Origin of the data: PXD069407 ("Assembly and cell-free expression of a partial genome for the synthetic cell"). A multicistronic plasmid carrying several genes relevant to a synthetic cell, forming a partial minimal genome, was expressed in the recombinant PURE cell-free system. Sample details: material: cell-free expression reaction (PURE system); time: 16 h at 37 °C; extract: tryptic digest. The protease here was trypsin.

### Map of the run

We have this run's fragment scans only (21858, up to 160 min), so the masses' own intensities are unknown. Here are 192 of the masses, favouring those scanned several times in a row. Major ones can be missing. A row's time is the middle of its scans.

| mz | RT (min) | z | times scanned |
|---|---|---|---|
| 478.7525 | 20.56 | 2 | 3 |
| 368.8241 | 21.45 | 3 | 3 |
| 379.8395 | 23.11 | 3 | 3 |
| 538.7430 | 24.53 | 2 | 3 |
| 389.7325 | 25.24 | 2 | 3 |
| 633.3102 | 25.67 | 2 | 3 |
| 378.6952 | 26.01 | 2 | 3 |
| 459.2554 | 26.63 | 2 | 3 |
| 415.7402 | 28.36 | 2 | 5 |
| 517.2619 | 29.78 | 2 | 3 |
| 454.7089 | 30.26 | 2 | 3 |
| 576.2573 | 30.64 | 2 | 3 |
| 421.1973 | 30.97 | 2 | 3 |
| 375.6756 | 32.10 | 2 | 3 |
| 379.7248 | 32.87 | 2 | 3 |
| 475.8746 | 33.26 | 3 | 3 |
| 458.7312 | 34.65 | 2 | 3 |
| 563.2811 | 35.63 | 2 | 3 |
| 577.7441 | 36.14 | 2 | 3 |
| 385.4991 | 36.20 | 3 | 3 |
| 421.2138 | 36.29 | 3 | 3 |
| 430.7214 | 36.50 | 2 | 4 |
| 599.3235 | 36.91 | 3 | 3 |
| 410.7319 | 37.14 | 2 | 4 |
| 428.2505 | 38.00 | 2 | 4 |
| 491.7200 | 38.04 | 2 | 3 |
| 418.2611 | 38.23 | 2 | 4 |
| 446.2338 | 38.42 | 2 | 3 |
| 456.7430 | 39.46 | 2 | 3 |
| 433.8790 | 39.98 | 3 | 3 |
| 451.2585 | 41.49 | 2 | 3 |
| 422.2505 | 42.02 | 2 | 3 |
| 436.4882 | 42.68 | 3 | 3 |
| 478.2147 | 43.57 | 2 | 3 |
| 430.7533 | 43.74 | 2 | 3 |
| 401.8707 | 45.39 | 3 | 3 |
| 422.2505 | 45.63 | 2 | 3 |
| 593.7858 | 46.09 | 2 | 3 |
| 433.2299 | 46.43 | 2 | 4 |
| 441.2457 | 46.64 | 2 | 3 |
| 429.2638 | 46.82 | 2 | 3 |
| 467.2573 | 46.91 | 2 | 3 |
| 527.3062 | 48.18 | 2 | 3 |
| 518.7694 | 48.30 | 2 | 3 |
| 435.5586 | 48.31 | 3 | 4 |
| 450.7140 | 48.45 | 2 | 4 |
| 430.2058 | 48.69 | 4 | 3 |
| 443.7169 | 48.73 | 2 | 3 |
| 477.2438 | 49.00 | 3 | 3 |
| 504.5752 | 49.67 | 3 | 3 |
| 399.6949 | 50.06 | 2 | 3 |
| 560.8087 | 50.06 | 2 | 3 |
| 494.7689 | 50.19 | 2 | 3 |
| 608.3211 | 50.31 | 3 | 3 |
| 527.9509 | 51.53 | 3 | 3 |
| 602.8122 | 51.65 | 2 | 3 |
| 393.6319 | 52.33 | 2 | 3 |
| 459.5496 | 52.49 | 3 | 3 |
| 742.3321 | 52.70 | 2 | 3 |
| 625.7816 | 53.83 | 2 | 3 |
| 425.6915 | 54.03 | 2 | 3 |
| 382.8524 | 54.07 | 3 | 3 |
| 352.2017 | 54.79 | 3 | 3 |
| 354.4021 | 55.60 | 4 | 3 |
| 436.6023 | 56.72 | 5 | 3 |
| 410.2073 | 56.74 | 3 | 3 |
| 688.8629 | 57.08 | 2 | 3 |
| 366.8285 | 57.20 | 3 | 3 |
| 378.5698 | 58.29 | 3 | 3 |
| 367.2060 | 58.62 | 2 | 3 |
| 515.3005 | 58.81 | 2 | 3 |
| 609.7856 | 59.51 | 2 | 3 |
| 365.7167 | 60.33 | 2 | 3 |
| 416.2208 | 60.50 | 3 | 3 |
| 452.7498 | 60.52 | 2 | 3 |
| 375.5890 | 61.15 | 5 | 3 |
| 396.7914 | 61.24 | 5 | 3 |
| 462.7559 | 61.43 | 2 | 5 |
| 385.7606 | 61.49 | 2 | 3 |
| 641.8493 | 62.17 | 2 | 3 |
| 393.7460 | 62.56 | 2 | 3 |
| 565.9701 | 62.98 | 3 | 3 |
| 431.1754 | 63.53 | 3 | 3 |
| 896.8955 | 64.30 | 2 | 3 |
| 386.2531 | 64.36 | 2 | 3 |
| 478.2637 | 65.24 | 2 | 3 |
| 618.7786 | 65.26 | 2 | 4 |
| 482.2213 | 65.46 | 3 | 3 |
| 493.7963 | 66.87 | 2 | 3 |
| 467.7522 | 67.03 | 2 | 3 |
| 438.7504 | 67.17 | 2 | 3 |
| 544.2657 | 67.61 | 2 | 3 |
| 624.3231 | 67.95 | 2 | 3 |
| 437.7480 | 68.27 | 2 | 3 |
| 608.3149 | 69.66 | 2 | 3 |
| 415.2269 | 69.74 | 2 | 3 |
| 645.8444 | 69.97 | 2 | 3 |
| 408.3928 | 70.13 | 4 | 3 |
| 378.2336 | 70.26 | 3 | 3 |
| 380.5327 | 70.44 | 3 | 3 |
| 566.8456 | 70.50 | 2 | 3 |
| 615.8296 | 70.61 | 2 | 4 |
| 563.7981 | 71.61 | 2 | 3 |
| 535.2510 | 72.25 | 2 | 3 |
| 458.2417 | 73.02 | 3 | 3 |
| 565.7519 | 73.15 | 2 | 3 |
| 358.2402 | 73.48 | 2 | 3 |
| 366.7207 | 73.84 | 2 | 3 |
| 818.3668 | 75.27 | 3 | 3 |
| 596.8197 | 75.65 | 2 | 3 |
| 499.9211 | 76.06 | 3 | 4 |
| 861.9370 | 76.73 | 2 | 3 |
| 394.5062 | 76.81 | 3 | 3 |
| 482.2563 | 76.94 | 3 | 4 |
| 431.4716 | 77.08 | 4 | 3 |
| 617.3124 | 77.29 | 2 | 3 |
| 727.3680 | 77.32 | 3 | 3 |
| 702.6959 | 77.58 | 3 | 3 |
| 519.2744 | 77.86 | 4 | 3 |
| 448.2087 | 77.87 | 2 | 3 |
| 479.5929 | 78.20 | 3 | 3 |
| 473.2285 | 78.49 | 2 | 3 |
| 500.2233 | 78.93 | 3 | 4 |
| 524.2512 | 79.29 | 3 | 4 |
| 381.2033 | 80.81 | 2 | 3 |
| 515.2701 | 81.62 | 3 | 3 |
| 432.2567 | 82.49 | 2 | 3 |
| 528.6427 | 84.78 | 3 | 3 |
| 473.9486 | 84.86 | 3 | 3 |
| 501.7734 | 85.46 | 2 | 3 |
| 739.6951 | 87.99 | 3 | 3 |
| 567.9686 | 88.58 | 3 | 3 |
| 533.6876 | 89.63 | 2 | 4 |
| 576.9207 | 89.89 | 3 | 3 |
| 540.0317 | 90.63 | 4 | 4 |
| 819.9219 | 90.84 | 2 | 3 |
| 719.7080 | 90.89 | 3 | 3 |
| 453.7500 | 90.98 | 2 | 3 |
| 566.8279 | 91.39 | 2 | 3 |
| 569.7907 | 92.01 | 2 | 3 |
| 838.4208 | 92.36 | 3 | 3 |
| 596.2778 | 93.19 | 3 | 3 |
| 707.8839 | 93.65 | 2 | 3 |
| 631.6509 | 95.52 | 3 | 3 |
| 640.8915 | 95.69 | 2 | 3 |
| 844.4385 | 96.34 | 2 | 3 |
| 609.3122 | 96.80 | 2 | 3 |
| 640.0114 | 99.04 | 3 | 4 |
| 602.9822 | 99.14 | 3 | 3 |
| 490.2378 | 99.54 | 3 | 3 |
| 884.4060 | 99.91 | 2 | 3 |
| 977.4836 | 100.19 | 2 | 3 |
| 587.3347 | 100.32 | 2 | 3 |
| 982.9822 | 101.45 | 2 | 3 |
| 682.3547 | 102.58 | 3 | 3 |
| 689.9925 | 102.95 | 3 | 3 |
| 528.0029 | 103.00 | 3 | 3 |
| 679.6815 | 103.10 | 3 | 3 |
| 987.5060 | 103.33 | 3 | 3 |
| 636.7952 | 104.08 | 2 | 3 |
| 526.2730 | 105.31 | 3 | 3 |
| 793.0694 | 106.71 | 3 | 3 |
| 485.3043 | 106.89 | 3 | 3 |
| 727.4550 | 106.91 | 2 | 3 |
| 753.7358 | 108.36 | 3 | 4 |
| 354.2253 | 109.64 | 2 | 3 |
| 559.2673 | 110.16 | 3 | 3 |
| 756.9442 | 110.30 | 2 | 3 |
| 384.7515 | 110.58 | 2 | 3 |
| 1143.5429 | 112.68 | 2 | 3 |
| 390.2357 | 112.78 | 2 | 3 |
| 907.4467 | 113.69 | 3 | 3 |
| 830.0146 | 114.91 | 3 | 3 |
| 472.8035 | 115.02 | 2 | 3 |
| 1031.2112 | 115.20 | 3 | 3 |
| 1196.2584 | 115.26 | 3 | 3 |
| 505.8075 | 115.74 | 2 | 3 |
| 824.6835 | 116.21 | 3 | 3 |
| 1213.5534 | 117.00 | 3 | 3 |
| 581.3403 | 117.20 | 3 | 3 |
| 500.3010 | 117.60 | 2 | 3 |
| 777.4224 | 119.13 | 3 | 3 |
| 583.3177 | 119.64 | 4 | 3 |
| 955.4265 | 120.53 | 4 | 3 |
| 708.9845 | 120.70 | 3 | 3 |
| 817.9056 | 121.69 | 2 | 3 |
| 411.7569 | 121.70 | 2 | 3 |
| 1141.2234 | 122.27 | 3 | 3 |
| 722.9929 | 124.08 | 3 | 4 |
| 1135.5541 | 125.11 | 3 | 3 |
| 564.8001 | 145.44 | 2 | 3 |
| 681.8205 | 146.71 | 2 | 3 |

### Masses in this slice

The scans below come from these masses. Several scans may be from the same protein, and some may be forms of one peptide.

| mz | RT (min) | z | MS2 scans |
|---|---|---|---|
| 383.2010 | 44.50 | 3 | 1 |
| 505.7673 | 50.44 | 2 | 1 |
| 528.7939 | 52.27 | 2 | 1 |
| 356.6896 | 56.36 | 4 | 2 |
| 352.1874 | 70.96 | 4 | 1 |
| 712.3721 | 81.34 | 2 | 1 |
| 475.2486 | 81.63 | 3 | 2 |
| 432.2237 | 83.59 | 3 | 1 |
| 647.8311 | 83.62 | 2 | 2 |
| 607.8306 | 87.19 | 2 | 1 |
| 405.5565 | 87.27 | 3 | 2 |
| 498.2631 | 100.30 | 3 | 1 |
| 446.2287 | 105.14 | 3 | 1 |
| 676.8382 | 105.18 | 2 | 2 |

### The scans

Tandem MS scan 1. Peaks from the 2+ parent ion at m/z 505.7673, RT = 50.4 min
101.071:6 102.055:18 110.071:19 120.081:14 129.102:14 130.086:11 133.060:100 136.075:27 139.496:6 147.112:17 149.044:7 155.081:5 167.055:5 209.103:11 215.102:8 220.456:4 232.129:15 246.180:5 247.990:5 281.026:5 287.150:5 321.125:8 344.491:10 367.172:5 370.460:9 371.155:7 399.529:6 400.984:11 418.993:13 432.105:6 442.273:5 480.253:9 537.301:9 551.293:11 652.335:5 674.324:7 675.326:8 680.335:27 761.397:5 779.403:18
Assignment: AHGTIAEVVN (secure)
Peaks accounted for:
101.071 6 unassigned
102.055 18 imm E
110.071 19 imm H
120.081 14 unassigned
129.102 14 unassigned
130.086 11 unassigned
133.060 100 y1
136.075 27 unassigned
139.496 6 unassigned
147.112 17 unassigned
149.044 7 unassigned
155.081 5 unassigned
167.055 5 unassigned
209.103 11 b2
215.102 8 y2-NH3
220.456 4 unassigned
232.129 15 y2
246.180 5 unassigned
247.990 5 unassigned
281.026 5 unassigned
287.150 5 unassigned
321.125 8 unassigned
344.491 10 unassigned
367.172 5 b4
370.460 9 unassigned
371.155 7 unassigned
399.529 6 unassigned
400.984 11 unassigned
418.993 13 unassigned
432.105 6 unassigned
442.273 5 unassigned
480.253 9 b5
537.301 9 unassigned
551.293 11 b6
652.335 5 unassigned
674.324 7 unassigned
675.326 8 unassigned
680.335 27 b7
761.397 5 b8-H2O
779.403 18 b8

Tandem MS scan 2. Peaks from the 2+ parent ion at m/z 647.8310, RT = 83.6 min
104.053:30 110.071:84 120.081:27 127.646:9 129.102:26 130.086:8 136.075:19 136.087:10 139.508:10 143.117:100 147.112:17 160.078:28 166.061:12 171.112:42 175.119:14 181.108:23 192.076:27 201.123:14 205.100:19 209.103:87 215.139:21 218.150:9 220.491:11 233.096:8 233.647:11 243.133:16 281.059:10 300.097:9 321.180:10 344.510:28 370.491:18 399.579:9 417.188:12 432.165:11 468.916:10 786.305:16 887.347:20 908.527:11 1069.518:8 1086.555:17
Assignment: AHGTIAEVVNHF (outside chance)
Peaks accounted for:
104.053 30 unassigned
110.071 84 imm H
120.081 27 imm F
127.646 9 unassigned
129.102 26 unassigned
130.086 8 unassigned
136.075 19 unassigned
136.087 10 unassigned
139.508 10 unassigned
143.117 100 unassigned
147.112 17 unassigned
160.078 28 unassigned
166.061 12 unassigned
171.112 42 unassigned
175.119 14 unassigned
181.108 23 a2
192.076 27 unassigned
201.123 14 unassigned
205.100 19 unassigned
209.103 87 b2
215.139 21 unassigned
218.150 9 unassigned
220.491 11 unassigned
233.096 8 unassigned
233.647 11 unassigned
243.133 16 unassigned
281.059 10 unassigned
300.097 9 unassigned
321.180 10 unassigned
344.510 28 unassigned
370.491 18 unassigned
399.579 9 unassigned
417.188 12 y3
432.165 11 unassigned
468.916 10 unassigned
786.305 16 unassigned
887.347 20 unassigned
908.527 11 unassigned
1069.518 8 y10-NH3
1086.555 17 y10

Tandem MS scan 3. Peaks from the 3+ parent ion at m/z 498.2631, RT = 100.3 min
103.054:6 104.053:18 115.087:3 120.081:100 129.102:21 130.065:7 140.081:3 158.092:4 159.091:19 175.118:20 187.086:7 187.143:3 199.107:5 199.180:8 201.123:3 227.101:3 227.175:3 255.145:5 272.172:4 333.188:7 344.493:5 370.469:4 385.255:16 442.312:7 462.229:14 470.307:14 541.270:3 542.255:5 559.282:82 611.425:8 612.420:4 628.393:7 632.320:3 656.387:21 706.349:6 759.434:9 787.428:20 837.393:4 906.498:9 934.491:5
Assignment: RISIWMFPEGTR (secure)
Peaks accounted for:
103.054 6 unassigned
104.053 18 imm M
115.087 3 unassigned
120.081 100 imm F
129.102 21 unassigned
130.065 7 unassigned
140.081 3 unassigned
158.092 4 y1-NH3
159.091 19 imm W
175.118 20 y1
187.086 7 unassigned
187.143 3 unassigned
199.107 5 internal PE-CO
199.180 8 unassigned
201.123 3 internal IS
227.101 3 internal PE
227.175 3 unassigned
255.145 5 unassigned
272.172 4 unassigned
333.188 7 y3
344.493 5 unassigned
370.469 4 unassigned
385.255 16 unassigned
442.312 7 a4
462.229 14 y4
470.307 14 b4
541.270 3 y5-H2O
542.255 5 y5-NH3
559.282 82 y5
611.425 8 unassigned
612.420 4 unassigned
628.393 7 a5
632.320 3 unassigned
656.387 21 b5
706.349 6 y6
759.434 9 a6
787.428 20 b6
837.393 4 y7
906.498 9 a7
934.491 5 b7

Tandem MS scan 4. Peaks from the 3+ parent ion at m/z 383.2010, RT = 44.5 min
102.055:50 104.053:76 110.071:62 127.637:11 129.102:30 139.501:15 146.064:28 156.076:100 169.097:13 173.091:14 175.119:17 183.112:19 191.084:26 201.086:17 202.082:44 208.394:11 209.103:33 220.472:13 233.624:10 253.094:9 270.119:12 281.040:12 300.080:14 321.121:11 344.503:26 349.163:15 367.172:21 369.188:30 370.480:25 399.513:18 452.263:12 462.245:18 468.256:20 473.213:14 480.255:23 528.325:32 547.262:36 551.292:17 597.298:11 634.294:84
Relative to scan 1, this peptide measures about 137.06 Da heavier. The peaks in common include scan 1's b2, b4, b5 and b6. Moved by the same mass: that scan's y1 to 270.119 (y2 here), y2 to 369.188 (y3 here).
Assignment: AHGTIAEVVNH (secure)
Peaks accounted for:
102.055 50 imm E
104.053 76 unassigned
110.071 62 imm H
127.637 11 unassigned
129.102 30 unassigned
139.501 15 unassigned
146.064 28 unassigned
156.076 100 y1
169.097 13 unassigned
173.091 14 unassigned
175.119 17 unassigned
183.112 19 unassigned
191.084 26 unassigned
201.086 17 unassigned
202.082 44 unassigned
208.394 11 unassigned
209.103 33 b2
220.472 13 unassigned
233.624 10 unassigned
253.094 9 y2-NH3
270.119 12 y2
281.040 12 unassigned
300.080 14 unassigned
321.121 11 unassigned
344.503 26 unassigned
349.163 15 b4-H2O
367.172 21 b4
369.188 30 y3
370.480 25 unassigned
399.513 18 unassigned
452.263 12 a5
462.245 18 b5-H2O
468.256 20 y4
473.213 14 unassigned
480.255 23 b5
528.325 32 unassigned
547.262 36 unassigned
551.292 17 b6
597.298 11 y5
634.294 84 unassigned

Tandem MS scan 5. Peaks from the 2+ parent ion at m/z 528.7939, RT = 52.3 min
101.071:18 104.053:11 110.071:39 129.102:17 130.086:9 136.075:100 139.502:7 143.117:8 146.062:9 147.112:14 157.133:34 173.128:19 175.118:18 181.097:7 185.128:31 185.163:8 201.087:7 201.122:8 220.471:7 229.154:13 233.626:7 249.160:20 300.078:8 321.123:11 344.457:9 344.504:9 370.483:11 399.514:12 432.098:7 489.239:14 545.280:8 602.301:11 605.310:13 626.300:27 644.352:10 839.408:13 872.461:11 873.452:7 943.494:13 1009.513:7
Assignment: IAEVVNHFK (secure)
Peaks accounted for:
101.071 18 unassigned
104.053 11 unassigned
110.071 39 imm H
129.102 17 y1-H2O
130.086 9 y1-NH3
136.075 100 unassigned
139.502 7 unassigned
143.117 8 unassigned
146.062 9 unassigned
147.112 14 y1
157.133 34 a2
173.128 19 unassigned
175.118 18 unassigned
181.097 7 unassigned
185.128 31 b2
185.163 8 unassigned
201.087 7 unassigned
201.122 8 unassigned
220.471 7 unassigned
229.154 13 unassigned
233.626 7 unassigned
249.160 20 unassigned
300.078 8 unassigned
321.123 11 unassigned
344.457 9 unassigned
344.504 9 unassigned
370.483 11 unassigned
399.514 12 unassigned
432.098 7 unassigned
489.239 14 unassigned
545.280 8 y4
602.301 11 unassigned
605.310 13 unassigned
626.300 27 unassigned
644.352 10 y5
839.408 13 unassigned
872.461 11 y7
873.452 7 unassigned
943.494 13 y8
1009.513 7 unassigned

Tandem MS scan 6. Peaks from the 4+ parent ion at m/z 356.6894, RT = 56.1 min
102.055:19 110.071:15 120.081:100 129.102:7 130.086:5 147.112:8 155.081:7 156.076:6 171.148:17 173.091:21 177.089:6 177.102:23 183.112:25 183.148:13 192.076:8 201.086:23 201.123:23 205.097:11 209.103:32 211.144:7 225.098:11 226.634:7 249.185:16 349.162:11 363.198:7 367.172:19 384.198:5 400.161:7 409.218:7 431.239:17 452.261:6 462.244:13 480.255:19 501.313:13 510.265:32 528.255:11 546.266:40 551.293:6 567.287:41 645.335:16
Compared with scan 4, this peptide measures about 276.15 Da heavier. Shared peaks include scan 4's b2, b4, b5 and b6. Shifted by that mass: that scan's y2 to 546.266 (y4 here), y3 to 645.335 (y5 here).
Assignment: AHGTIAEVVN[Deamidated]HFK (secure)
Peaks accounted for:
102.055 19 imm E
110.071 15 imm H
120.081 100 imm F
129.102 7 y1-H2O
130.086 5 y1-NH3
147.112 8 y1
155.081 7 unassigned
156.076 6 unassigned
171.148 17 unassigned
173.091 21 internal AE-CO
177.089 6 unassigned
177.102 23 unassigned
183.112 25 unassigned
183.148 13 unassigned
192.076 8 unassigned
201.086 23 internal AE
201.123 23 unassigned
205.097 11 unassigned
209.103 32 b2
211.144 7 unassigned
225.098 11 unassigned
226.634 7 unassigned
249.185 16 unassigned
349.162 11 b4-H2O
363.198 7 unassigned
367.172 19 b4
384.198 5 unassigned
400.161 7 internal N[Deamidated]HF
409.218 7 internal HGTI
431.239 17 y3
452.261 6 a5
462.244 13 b5-H2O
480.255 19 b5
501.313 13 unassigned
510.265 32 unassigned
528.255 11 y4-H2O
546.266 40 y4
551.293 6 b6
567.287 41 unassigned
645.335 16 y5

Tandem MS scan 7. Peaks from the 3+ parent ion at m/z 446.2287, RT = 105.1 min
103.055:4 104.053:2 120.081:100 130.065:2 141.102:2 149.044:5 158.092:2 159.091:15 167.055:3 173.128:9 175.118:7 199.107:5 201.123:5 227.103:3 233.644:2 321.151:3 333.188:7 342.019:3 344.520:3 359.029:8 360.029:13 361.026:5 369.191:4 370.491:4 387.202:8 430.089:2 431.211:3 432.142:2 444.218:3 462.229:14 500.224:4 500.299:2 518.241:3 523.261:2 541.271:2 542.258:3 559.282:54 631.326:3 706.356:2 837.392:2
Relative to scan 3, this peptide measures about 156.10 Da lighter. Recurring here: scan 3's y1, y3, y4, y5, y6 and y7. Moved by the same mass: that scan's b6 to 631.326 (b5 here).
Assignment: ISIWMFPEGTR (probable); or ISWIMFPEGTR (outside chance)
Two adjacent residues could be the other way round.
Peaks accounted for under the best match:
103.055 4 unassigned
104.053 2 imm M
120.081 100 imm F
130.065 2 unassigned
141.102 2 unassigned
149.044 5 unassigned
158.092 2 y1-NH3
159.091 15 imm W
167.055 3 unassigned
173.128 9 a2
175.118 7 y1
199.107 5 internal PE-CO
201.123 5 b2
227.103 3 internal PE
233.644 2 unassigned
321.151 3 unassigned
333.188 7 y3
342.019 3 unassigned
344.520 3 unassigned
359.029 8 unassigned
360.029 13 unassigned
361.026 5 unassigned
369.191 4 internal SIW-H2O
370.491 4 unassigned
387.202 8 internal SIW
430.089 2 unassigned
431.211 3 internal IWM
432.142 2 unassigned
444.218 3 y4-H2O
462.229 14 y4
500.224 4 unassigned
500.299 2 unassigned
518.241 3 internal SIWM
523.261 2 unassigned
541.271 2 y5-H2O
542.258 3 y5-NH3
559.282 54 y5
631.326 3 b5
706.356 2 y6
837.392 2 y7

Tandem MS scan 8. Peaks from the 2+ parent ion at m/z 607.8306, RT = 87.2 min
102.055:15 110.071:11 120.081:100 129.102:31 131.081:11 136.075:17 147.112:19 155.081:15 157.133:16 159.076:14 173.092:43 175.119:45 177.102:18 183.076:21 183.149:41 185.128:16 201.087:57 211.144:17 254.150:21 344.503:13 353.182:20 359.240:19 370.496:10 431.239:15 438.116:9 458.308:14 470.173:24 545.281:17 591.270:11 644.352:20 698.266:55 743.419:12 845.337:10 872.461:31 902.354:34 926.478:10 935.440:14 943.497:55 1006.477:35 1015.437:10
Compared with scan 5, the neutral mass is about 158.07 Da heavier. The peaks in common include that scan's y1, y4, y5, y7 and y8.
Assignment: GTIAEVVNHFK (secure)
Peaks accounted for:
102.055 15 imm E
110.071 11 imm H
120.081 100 imm F
129.102 31 y1-H2O
131.081 11 a2
136.075 17 unassigned
147.112 19 y1
155.081 15 unassigned
157.133 16 unassigned
159.076 14 b2
173.092 43 unassigned
175.119 45 unassigned
177.102 18 unassigned
183.076 21 unassigned
183.149 41 unassigned
185.128 16 unassigned
201.087 57 unassigned
211.144 17 unassigned
254.150 21 b3-H2O
344.503 13 unassigned
353.182 20 unassigned
359.240 19 unassigned
370.496 10 unassigned
431.239 15 y3
438.116 9 unassigned
458.308 14 unassigned
470.173 24 unassigned
545.281 17 y4
591.270 11 unassigned
644.352 20 y5
698.266 55 unassigned
743.419 12 y6
845.337 10 unassigned
872.461 31 y7
902.354 34 unassigned
926.478 10 y8-NH3
935.440 14 unassigned
943.497 55 y8
1006.477 35 unassigned
1015.437 10 unassigned

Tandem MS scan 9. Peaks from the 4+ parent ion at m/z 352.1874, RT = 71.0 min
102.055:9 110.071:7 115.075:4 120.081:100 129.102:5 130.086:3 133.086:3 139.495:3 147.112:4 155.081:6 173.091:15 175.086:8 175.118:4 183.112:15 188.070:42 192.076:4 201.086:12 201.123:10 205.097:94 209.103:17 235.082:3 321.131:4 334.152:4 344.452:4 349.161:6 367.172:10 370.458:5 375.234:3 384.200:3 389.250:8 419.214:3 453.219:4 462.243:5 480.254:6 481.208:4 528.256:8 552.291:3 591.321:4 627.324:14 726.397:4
Compared with scan 6, this peptide measures about 18.01 Da lighter. Recurring here: scan 6's b2, b4, b5 and y1. Moved by the same mass: that scan's y4 to 528.256, y5 to 627.324.
Assignment: AHGTIAEVVN[Ammonia-loss]HFK (favoured)
Peaks accounted for:
102.055 9 imm E
110.071 7 imm H
115.075 4 unassigned
120.081 100 imm F
129.102 5 y1-H2O
130.086 3 y1-NH3
133.086 3 unassigned
139.495 3 unassigned
147.112 4 y1
155.081 6 unassigned
173.091 15 internal AE-CO
175.086 8 b4-H2O 2+
175.118 4 unassigned
183.112 15 unassigned
188.070 42 unassigned
192.076 4 unassigned
201.086 12 internal AE
201.123 10 unassigned
205.097 94 unassigned
209.103 17 b2
235.082 3 internal N[Ammonia-loss]H
321.131 4 unassigned
334.152 4 internal VN[Ammonia-loss]H
344.452 4 unassigned
349.161 6 b4-H2O
367.172 10 b4
370.458 5 unassigned
375.234 3 unassigned
384.200 3 unassigned
389.250 8 unassigned
419.214 3 y7-H2O 2+
453.219 4 unassigned
462.243 5 b5-H2O
480.254 6 b5
481.208 4 unassigned
528.256 8 y4
552.291 3 unassigned
591.321 4 unassigned
627.324 14 y5
726.397 4 y6

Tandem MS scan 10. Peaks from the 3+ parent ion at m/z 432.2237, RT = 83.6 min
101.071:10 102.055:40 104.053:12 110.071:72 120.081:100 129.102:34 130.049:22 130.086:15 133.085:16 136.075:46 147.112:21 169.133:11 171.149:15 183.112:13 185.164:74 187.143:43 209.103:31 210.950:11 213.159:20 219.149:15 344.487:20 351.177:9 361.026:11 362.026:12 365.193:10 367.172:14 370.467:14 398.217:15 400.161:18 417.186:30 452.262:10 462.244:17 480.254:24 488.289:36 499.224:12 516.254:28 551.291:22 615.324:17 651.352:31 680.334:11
Relative to scan 4, the neutral mass is about 147.07 Da heavier. The peaks in common include scan 4's b2, b4, b5 and b6. Shifted by that mass: scan 4's y2 to 417.186 (y3 here), y3 to 516.254 (y4 here), y4 to 615.324 (y5 here).
Assignment: AHGTIAEVVNHF (secure)
Peaks accounted for:
101.071 10 unassigned
102.055 40 imm E
104.053 12 unassigned
110.071 72 imm H
120.081 100 imm F
129.102 34 unassigned
130.049 22 unassigned
130.086 15 unassigned
133.085 16 unassigned
136.075 46 unassigned
147.112 21 unassigned
169.133 11 unassigned
171.149 15 unassigned
183.112 13 unassigned
185.164 74 unassigned
187.143 43 unassigned
209.103 31 b2
210.950 11 unassigned
213.159 20 unassigned
219.149 15 unassigned
344.487 20 unassigned
351.177 9 internal VNH
361.026 11 unassigned
362.026 12 unassigned
365.193 10 unassigned
367.172 14 b4
370.467 14 unassigned
398.217 15 unassigned
400.161 18 y3-NH3
417.186 30 y3
452.262 10 a5
462.244 17 b5-H2O
480.254 24 b5
488.289 36 unassigned
499.224 12 y4-NH3
516.254 28 y4
551.291 22 b6
615.324 17 y5
651.352 31 unassigned
680.334 11 b7

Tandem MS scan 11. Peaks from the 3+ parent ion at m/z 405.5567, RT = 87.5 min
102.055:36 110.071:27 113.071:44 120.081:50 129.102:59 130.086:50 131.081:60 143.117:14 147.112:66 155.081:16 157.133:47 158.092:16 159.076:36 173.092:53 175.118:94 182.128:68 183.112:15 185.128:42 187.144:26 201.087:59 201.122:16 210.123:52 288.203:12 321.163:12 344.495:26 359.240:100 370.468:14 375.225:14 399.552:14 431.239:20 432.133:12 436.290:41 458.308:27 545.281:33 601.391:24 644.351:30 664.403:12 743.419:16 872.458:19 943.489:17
Same neutral mass as scan 8, in a different charge state and at about the same time. Shared peaks include scan 8's b2, y1, y3, y4, y5, y6, y7 and y8.
Assignment: GTIAEVVNHFK (secure)
Peaks accounted for:
102.055 36 imm E
110.071 27 imm H
113.071 44 unassigned
120.081 50 imm F
129.102 59 y1-H2O
130.086 50 y1-NH3
131.081 60 a2
143.117 14 unassigned
147.112 66 y1
155.081 16 unassigned
157.133 47 unassigned
158.092 16 unassigned
159.076 36 b2
173.092 53 unassigned
175.118 94 unassigned
182.128 68 unassigned
183.112 15 unassigned
185.128 42 unassigned
187.144 26 unassigned
201.087 59 unassigned
201.122 16 unassigned
210.123 52 unassigned
288.203 12 unassigned
321.163 12 unassigned
344.495 26 unassigned
359.240 100 unassigned
370.468 14 unassigned
375.225 14 unassigned
399.552 14 parent-H2O 3+
431.239 20 y3
432.133 12 unassigned
436.290 41 unassigned
458.308 27 unassigned
545.281 33 y4
601.391 24 unassigned
644.351 30 y5
664.403 12 unassigned
743.419 16 y6
872.458 19 y7
943.489 17 y8

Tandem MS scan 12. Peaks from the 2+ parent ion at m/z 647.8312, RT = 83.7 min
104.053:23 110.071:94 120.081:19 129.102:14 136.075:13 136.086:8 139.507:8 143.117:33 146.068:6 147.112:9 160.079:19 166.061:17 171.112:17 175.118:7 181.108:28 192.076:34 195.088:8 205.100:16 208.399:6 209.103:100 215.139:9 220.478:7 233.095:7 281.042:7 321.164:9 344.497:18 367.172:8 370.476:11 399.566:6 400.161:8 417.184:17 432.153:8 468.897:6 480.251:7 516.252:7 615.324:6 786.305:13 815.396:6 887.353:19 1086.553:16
The same neutral mass as scan 10, at another charge and at about the same time. The peaks in common include scan 10's b2, b4, b5, y3, y4 and y5.
Assignment: AHGTIAEVVNHF (secure)
Peaks accounted for:
104.053 23 unassigned
110.071 94 imm H
120.081 19 imm F
129.102 14 unassigned
136.075 13 unassigned
136.086 8 unassigned
139.507 8 unassigned
143.117 33 unassigned
146.068 6 unassigned
147.112 9 unassigned
160.079 19 unassigned
166.061 17 unassigned
171.112 17 unassigned
175.118 7 unassigned
181.108 28 a2
192.076 34 unassigned
195.088 8 internal HG
205.100 16 unassigned
208.399 6 unassigned
209.103 100 b2
215.139 9 internal TI
220.478 7 unassigned
233.095 7 unassigned
281.042 7 unassigned
321.164 9 unassigned
344.497 18 unassigned
367.172 8 b4
370.476 11 unassigned
399.566 6 unassigned
400.161 8 y3-NH3
417.184 17 y3
432.153 8 unassigned
468.897 6 unassigned
480.251 7 b5
516.252 7 y4
615.324 6 y5
786.305 13 unassigned
815.396 6 y7
887.353 19 unassigned
1086.553 16 y10

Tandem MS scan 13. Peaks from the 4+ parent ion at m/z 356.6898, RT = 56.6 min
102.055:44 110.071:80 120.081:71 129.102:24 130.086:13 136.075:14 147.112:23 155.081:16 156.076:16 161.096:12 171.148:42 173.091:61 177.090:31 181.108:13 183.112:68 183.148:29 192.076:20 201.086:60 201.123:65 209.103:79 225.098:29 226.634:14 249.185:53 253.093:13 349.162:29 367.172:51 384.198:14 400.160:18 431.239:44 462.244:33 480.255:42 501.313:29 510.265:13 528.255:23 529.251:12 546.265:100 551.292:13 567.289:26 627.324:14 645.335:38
The same precursor as scan 6. Shared peaks include scan 6's b2, b4, b5, b6, y1, y3, y4 and y5.
Assignment: AHGTIAEVVN[Deamidated]HFK (secure)
Peaks accounted for:
102.055 44 imm E
110.071 80 imm H
120.081 71 imm F
129.102 24 y1-H2O
130.086 13 y1-NH3
136.075 14 unassigned
147.112 23 y1
155.081 16 unassigned
156.076 16 unassigned
161.096 12 unassigned
171.148 42 unassigned
173.091 61 internal AE-CO
177.090 31 unassigned
181.108 13 a2
183.112 68 unassigned
183.148 29 unassigned
192.076 20 unassigned
201.086 60 internal AE
201.123 65 unassigned
209.103 79 b2
225.098 29 internal N[Deamidated]H-CO
226.634 14 unassigned
249.185 53 unassigned
253.093 13 internal N[Deamidated]H
349.162 29 b4-H2O
367.172 51 b4
384.198 14 unassigned
400.160 18 internal N[Deamidated]HF
431.239 44 y3
462.244 33 b5-H2O
480.255 42 b5
501.313 29 unassigned
510.265 13 unassigned
528.255 23 y4-H2O
529.251 12 unassigned
546.265 100 y4
551.292 13 b6
567.289 26 unassigned
627.324 14 unassigned
645.335 38 y5

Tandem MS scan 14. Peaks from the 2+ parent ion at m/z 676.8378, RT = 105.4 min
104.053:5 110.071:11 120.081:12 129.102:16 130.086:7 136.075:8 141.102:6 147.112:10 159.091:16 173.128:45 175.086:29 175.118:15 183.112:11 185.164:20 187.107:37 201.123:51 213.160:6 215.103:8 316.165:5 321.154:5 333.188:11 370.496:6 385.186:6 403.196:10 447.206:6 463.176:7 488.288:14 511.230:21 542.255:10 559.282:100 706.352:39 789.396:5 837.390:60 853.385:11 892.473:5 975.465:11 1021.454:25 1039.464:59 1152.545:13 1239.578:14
Compared with scan 7, the neutral mass is about 16.00 Da heavier. Shared peaks include that scan's b2, y1, y3, y5 and y6. Moved by the same mass: scan 7's y7 to 853.385.
Assignment: ISIWM[Oxidation]FPEGTR (probable); or ISIW[Oxidation]MFPEGTR (outside chance)
Positional isomers that this scan does not fully resolve.
Peaks accounted for under the best match:
104.053 5 imm M
110.071 11 unassigned
120.081 12 imm F
129.102 16 unassigned
130.086 7 unassigned
136.075 8 unassigned
141.102 6 unassigned
147.112 10 unassigned
159.091 16 imm W
173.128 45 a2
175.086 29 unassigned
175.118 15 y1
183.112 11 b2-H2O
185.164 20 unassigned
187.107 37 unassigned
201.123 51 b2
213.160 6 unassigned
215.103 8 unassigned
316.165 5 unassigned
321.154 5 unassigned
333.188 11 y3
370.496 6 unassigned
385.186 6 unassigned
403.196 10 unassigned
447.206 6 internal IWM[Oxidation]
463.176 7 unassigned
488.288 14 unassigned
511.230 21 y8-H2O 2+
542.255 10 y5-NH3
559.282 100 y5
706.352 39 y6
789.396 5 unassigned
837.390 60 unassigned
853.385 11 y7
892.473 5 unassigned
975.465 11 y8-CH4SO
1021.454 25 y8-H2O
1039.464 59 y8
1152.545 13 y9
1239.578 14 y10

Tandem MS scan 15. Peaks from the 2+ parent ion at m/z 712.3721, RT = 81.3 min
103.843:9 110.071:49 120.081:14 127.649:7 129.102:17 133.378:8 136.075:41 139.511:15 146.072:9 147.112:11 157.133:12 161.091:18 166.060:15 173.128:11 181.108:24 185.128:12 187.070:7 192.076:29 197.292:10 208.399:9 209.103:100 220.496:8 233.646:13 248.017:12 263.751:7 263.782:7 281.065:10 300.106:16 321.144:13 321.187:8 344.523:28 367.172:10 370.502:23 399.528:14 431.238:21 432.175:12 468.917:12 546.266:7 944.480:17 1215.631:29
The same neutral mass as scan 13, in a different charge state, but 25 min later. Recurring here: that scan's b2, b4, y1, y3 and y4.
Assignment: AHGTIAEVVN[Deamidated]HFK (secure)
Peaks accounted for:
103.843 9 unassigned
110.071 49 imm H
120.081 14 imm F
127.649 7 unassigned
129.102 17 y1-H2O
133.378 8 unassigned
136.075 41 unassigned
139.511 15 unassigned
146.072 9 unassigned
147.112 11 y1
157.133 12 internal IA-CO
161.091 18 unassigned
166.060 15 unassigned
173.128 11 unassigned
181.108 24 a2
185.128 12 internal IA
187.070 7 unassigned
192.076 29 unassigned
197.292 10 unassigned
208.399 9 unassigned
209.103 100 b2
220.496 8 unassigned
233.646 13 unassigned
248.017 12 unassigned
263.751 7 unassigned
263.782 7 unassigned
281.065 10 unassigned
300.106 16 unassigned
321.144 13 unassigned
321.187 8 unassigned
344.523 28 unassigned
367.172 10 b4
370.502 23 unassigned
399.528 14 unassigned
431.238 21 y3
432.175 12 unassigned
468.917 12 unassigned
546.266 7 y4
944.480 17 y8
1215.631 29 y11

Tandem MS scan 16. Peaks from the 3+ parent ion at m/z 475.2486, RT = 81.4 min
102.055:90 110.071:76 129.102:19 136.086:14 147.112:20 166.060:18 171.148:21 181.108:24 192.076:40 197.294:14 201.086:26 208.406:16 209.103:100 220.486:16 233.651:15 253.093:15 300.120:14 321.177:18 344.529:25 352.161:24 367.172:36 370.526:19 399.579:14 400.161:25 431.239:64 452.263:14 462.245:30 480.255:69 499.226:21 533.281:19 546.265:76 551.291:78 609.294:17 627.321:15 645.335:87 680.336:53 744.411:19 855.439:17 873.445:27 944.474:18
Same neutral mass as scan 6, at another charge, but 25 min later. The peaks in common include that scan's b2, b4, b5, b6, y1, y3, y4 and y5.
Assignment: AHGTIAEVVN[Deamidated]HFK (secure)
Peaks accounted for:
102.055 90 imm E
110.071 76 imm H
129.102 19 y1-H2O
136.086 14 unassigned
147.112 20 y1
166.060 18 unassigned
171.148 21 unassigned
181.108 24 a2
192.076 40 unassigned
197.294 14 unassigned
201.086 26 internal AE
208.406 16 unassigned
209.103 100 b2
220.486 16 unassigned
233.651 15 unassigned
253.093 15 internal N[Deamidated]H
300.120 14 unassigned
321.177 18 unassigned
344.529 25 unassigned
352.161 24 internal VN[Deamidated]H
367.172 36 b4
370.526 19 unassigned
399.579 14 unassigned
400.161 25 internal N[Deamidated]HF
431.239 64 y3
452.263 14 a5
462.245 30 b5-H2O
480.255 69 b5
499.226 21 internal VN[Deamidated]HF
533.281 19 b6-H2O
546.265 76 y4
551.291 78 b6
609.294 17 unassigned
627.321 15 unassigned
645.335 87 y5
680.336 53 b7
744.411 19 unassigned
855.439 17 y7-H2O
873.445 27 y7
944.474 18 y8

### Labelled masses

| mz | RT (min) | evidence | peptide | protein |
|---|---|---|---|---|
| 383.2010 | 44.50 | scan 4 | AHGTIAEVVNH | plsC |
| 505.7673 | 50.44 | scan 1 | AHGTIAEVVN | plsC |
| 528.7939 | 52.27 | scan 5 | IAEVVNHFK | plsC |
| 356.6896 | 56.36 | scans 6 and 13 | AHGTIAEVVN[Deamidated]HFK | plsC |
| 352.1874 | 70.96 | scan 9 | AHGTIAEVVN[Ammonia-loss]HFK (uncertain) | plsC, if the peptide is right |
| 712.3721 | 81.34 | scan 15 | AHGTIAEVVN[Deamidated]HFK | plsC |
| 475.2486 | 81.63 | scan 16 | AHGTIAEVVN[Deamidated]HFK | plsC |
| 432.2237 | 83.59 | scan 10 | AHGTIAEVVNHF | plsC |
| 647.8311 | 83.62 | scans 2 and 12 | AHGTIAEVVNHF | plsC |
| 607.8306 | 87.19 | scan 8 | GTIAEVVNHFK | plsC |
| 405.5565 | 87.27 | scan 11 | GTIAEVVNHFK | plsC |
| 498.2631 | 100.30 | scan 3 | RISIWMFPEGTR | plsC |
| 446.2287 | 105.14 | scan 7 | ISIWMFPEGTR | plsC |
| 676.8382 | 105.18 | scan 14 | ISIWM[Oxidation]FPEGTR (site uncertain) | plsC |

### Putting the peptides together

- Scans 1, 3, 4, 5, 6, 7, 8, 10, 11, 12, 13, 14, 15 and 16: 8 peptides of 1-acyl-sn-glycerol-3-phosphate acyltransferase (plsC, P26647, Escherichia coli). These scans cover residues 124-136 and 139-150 of its 245 residues. Scans 2 and 9 may belong here too.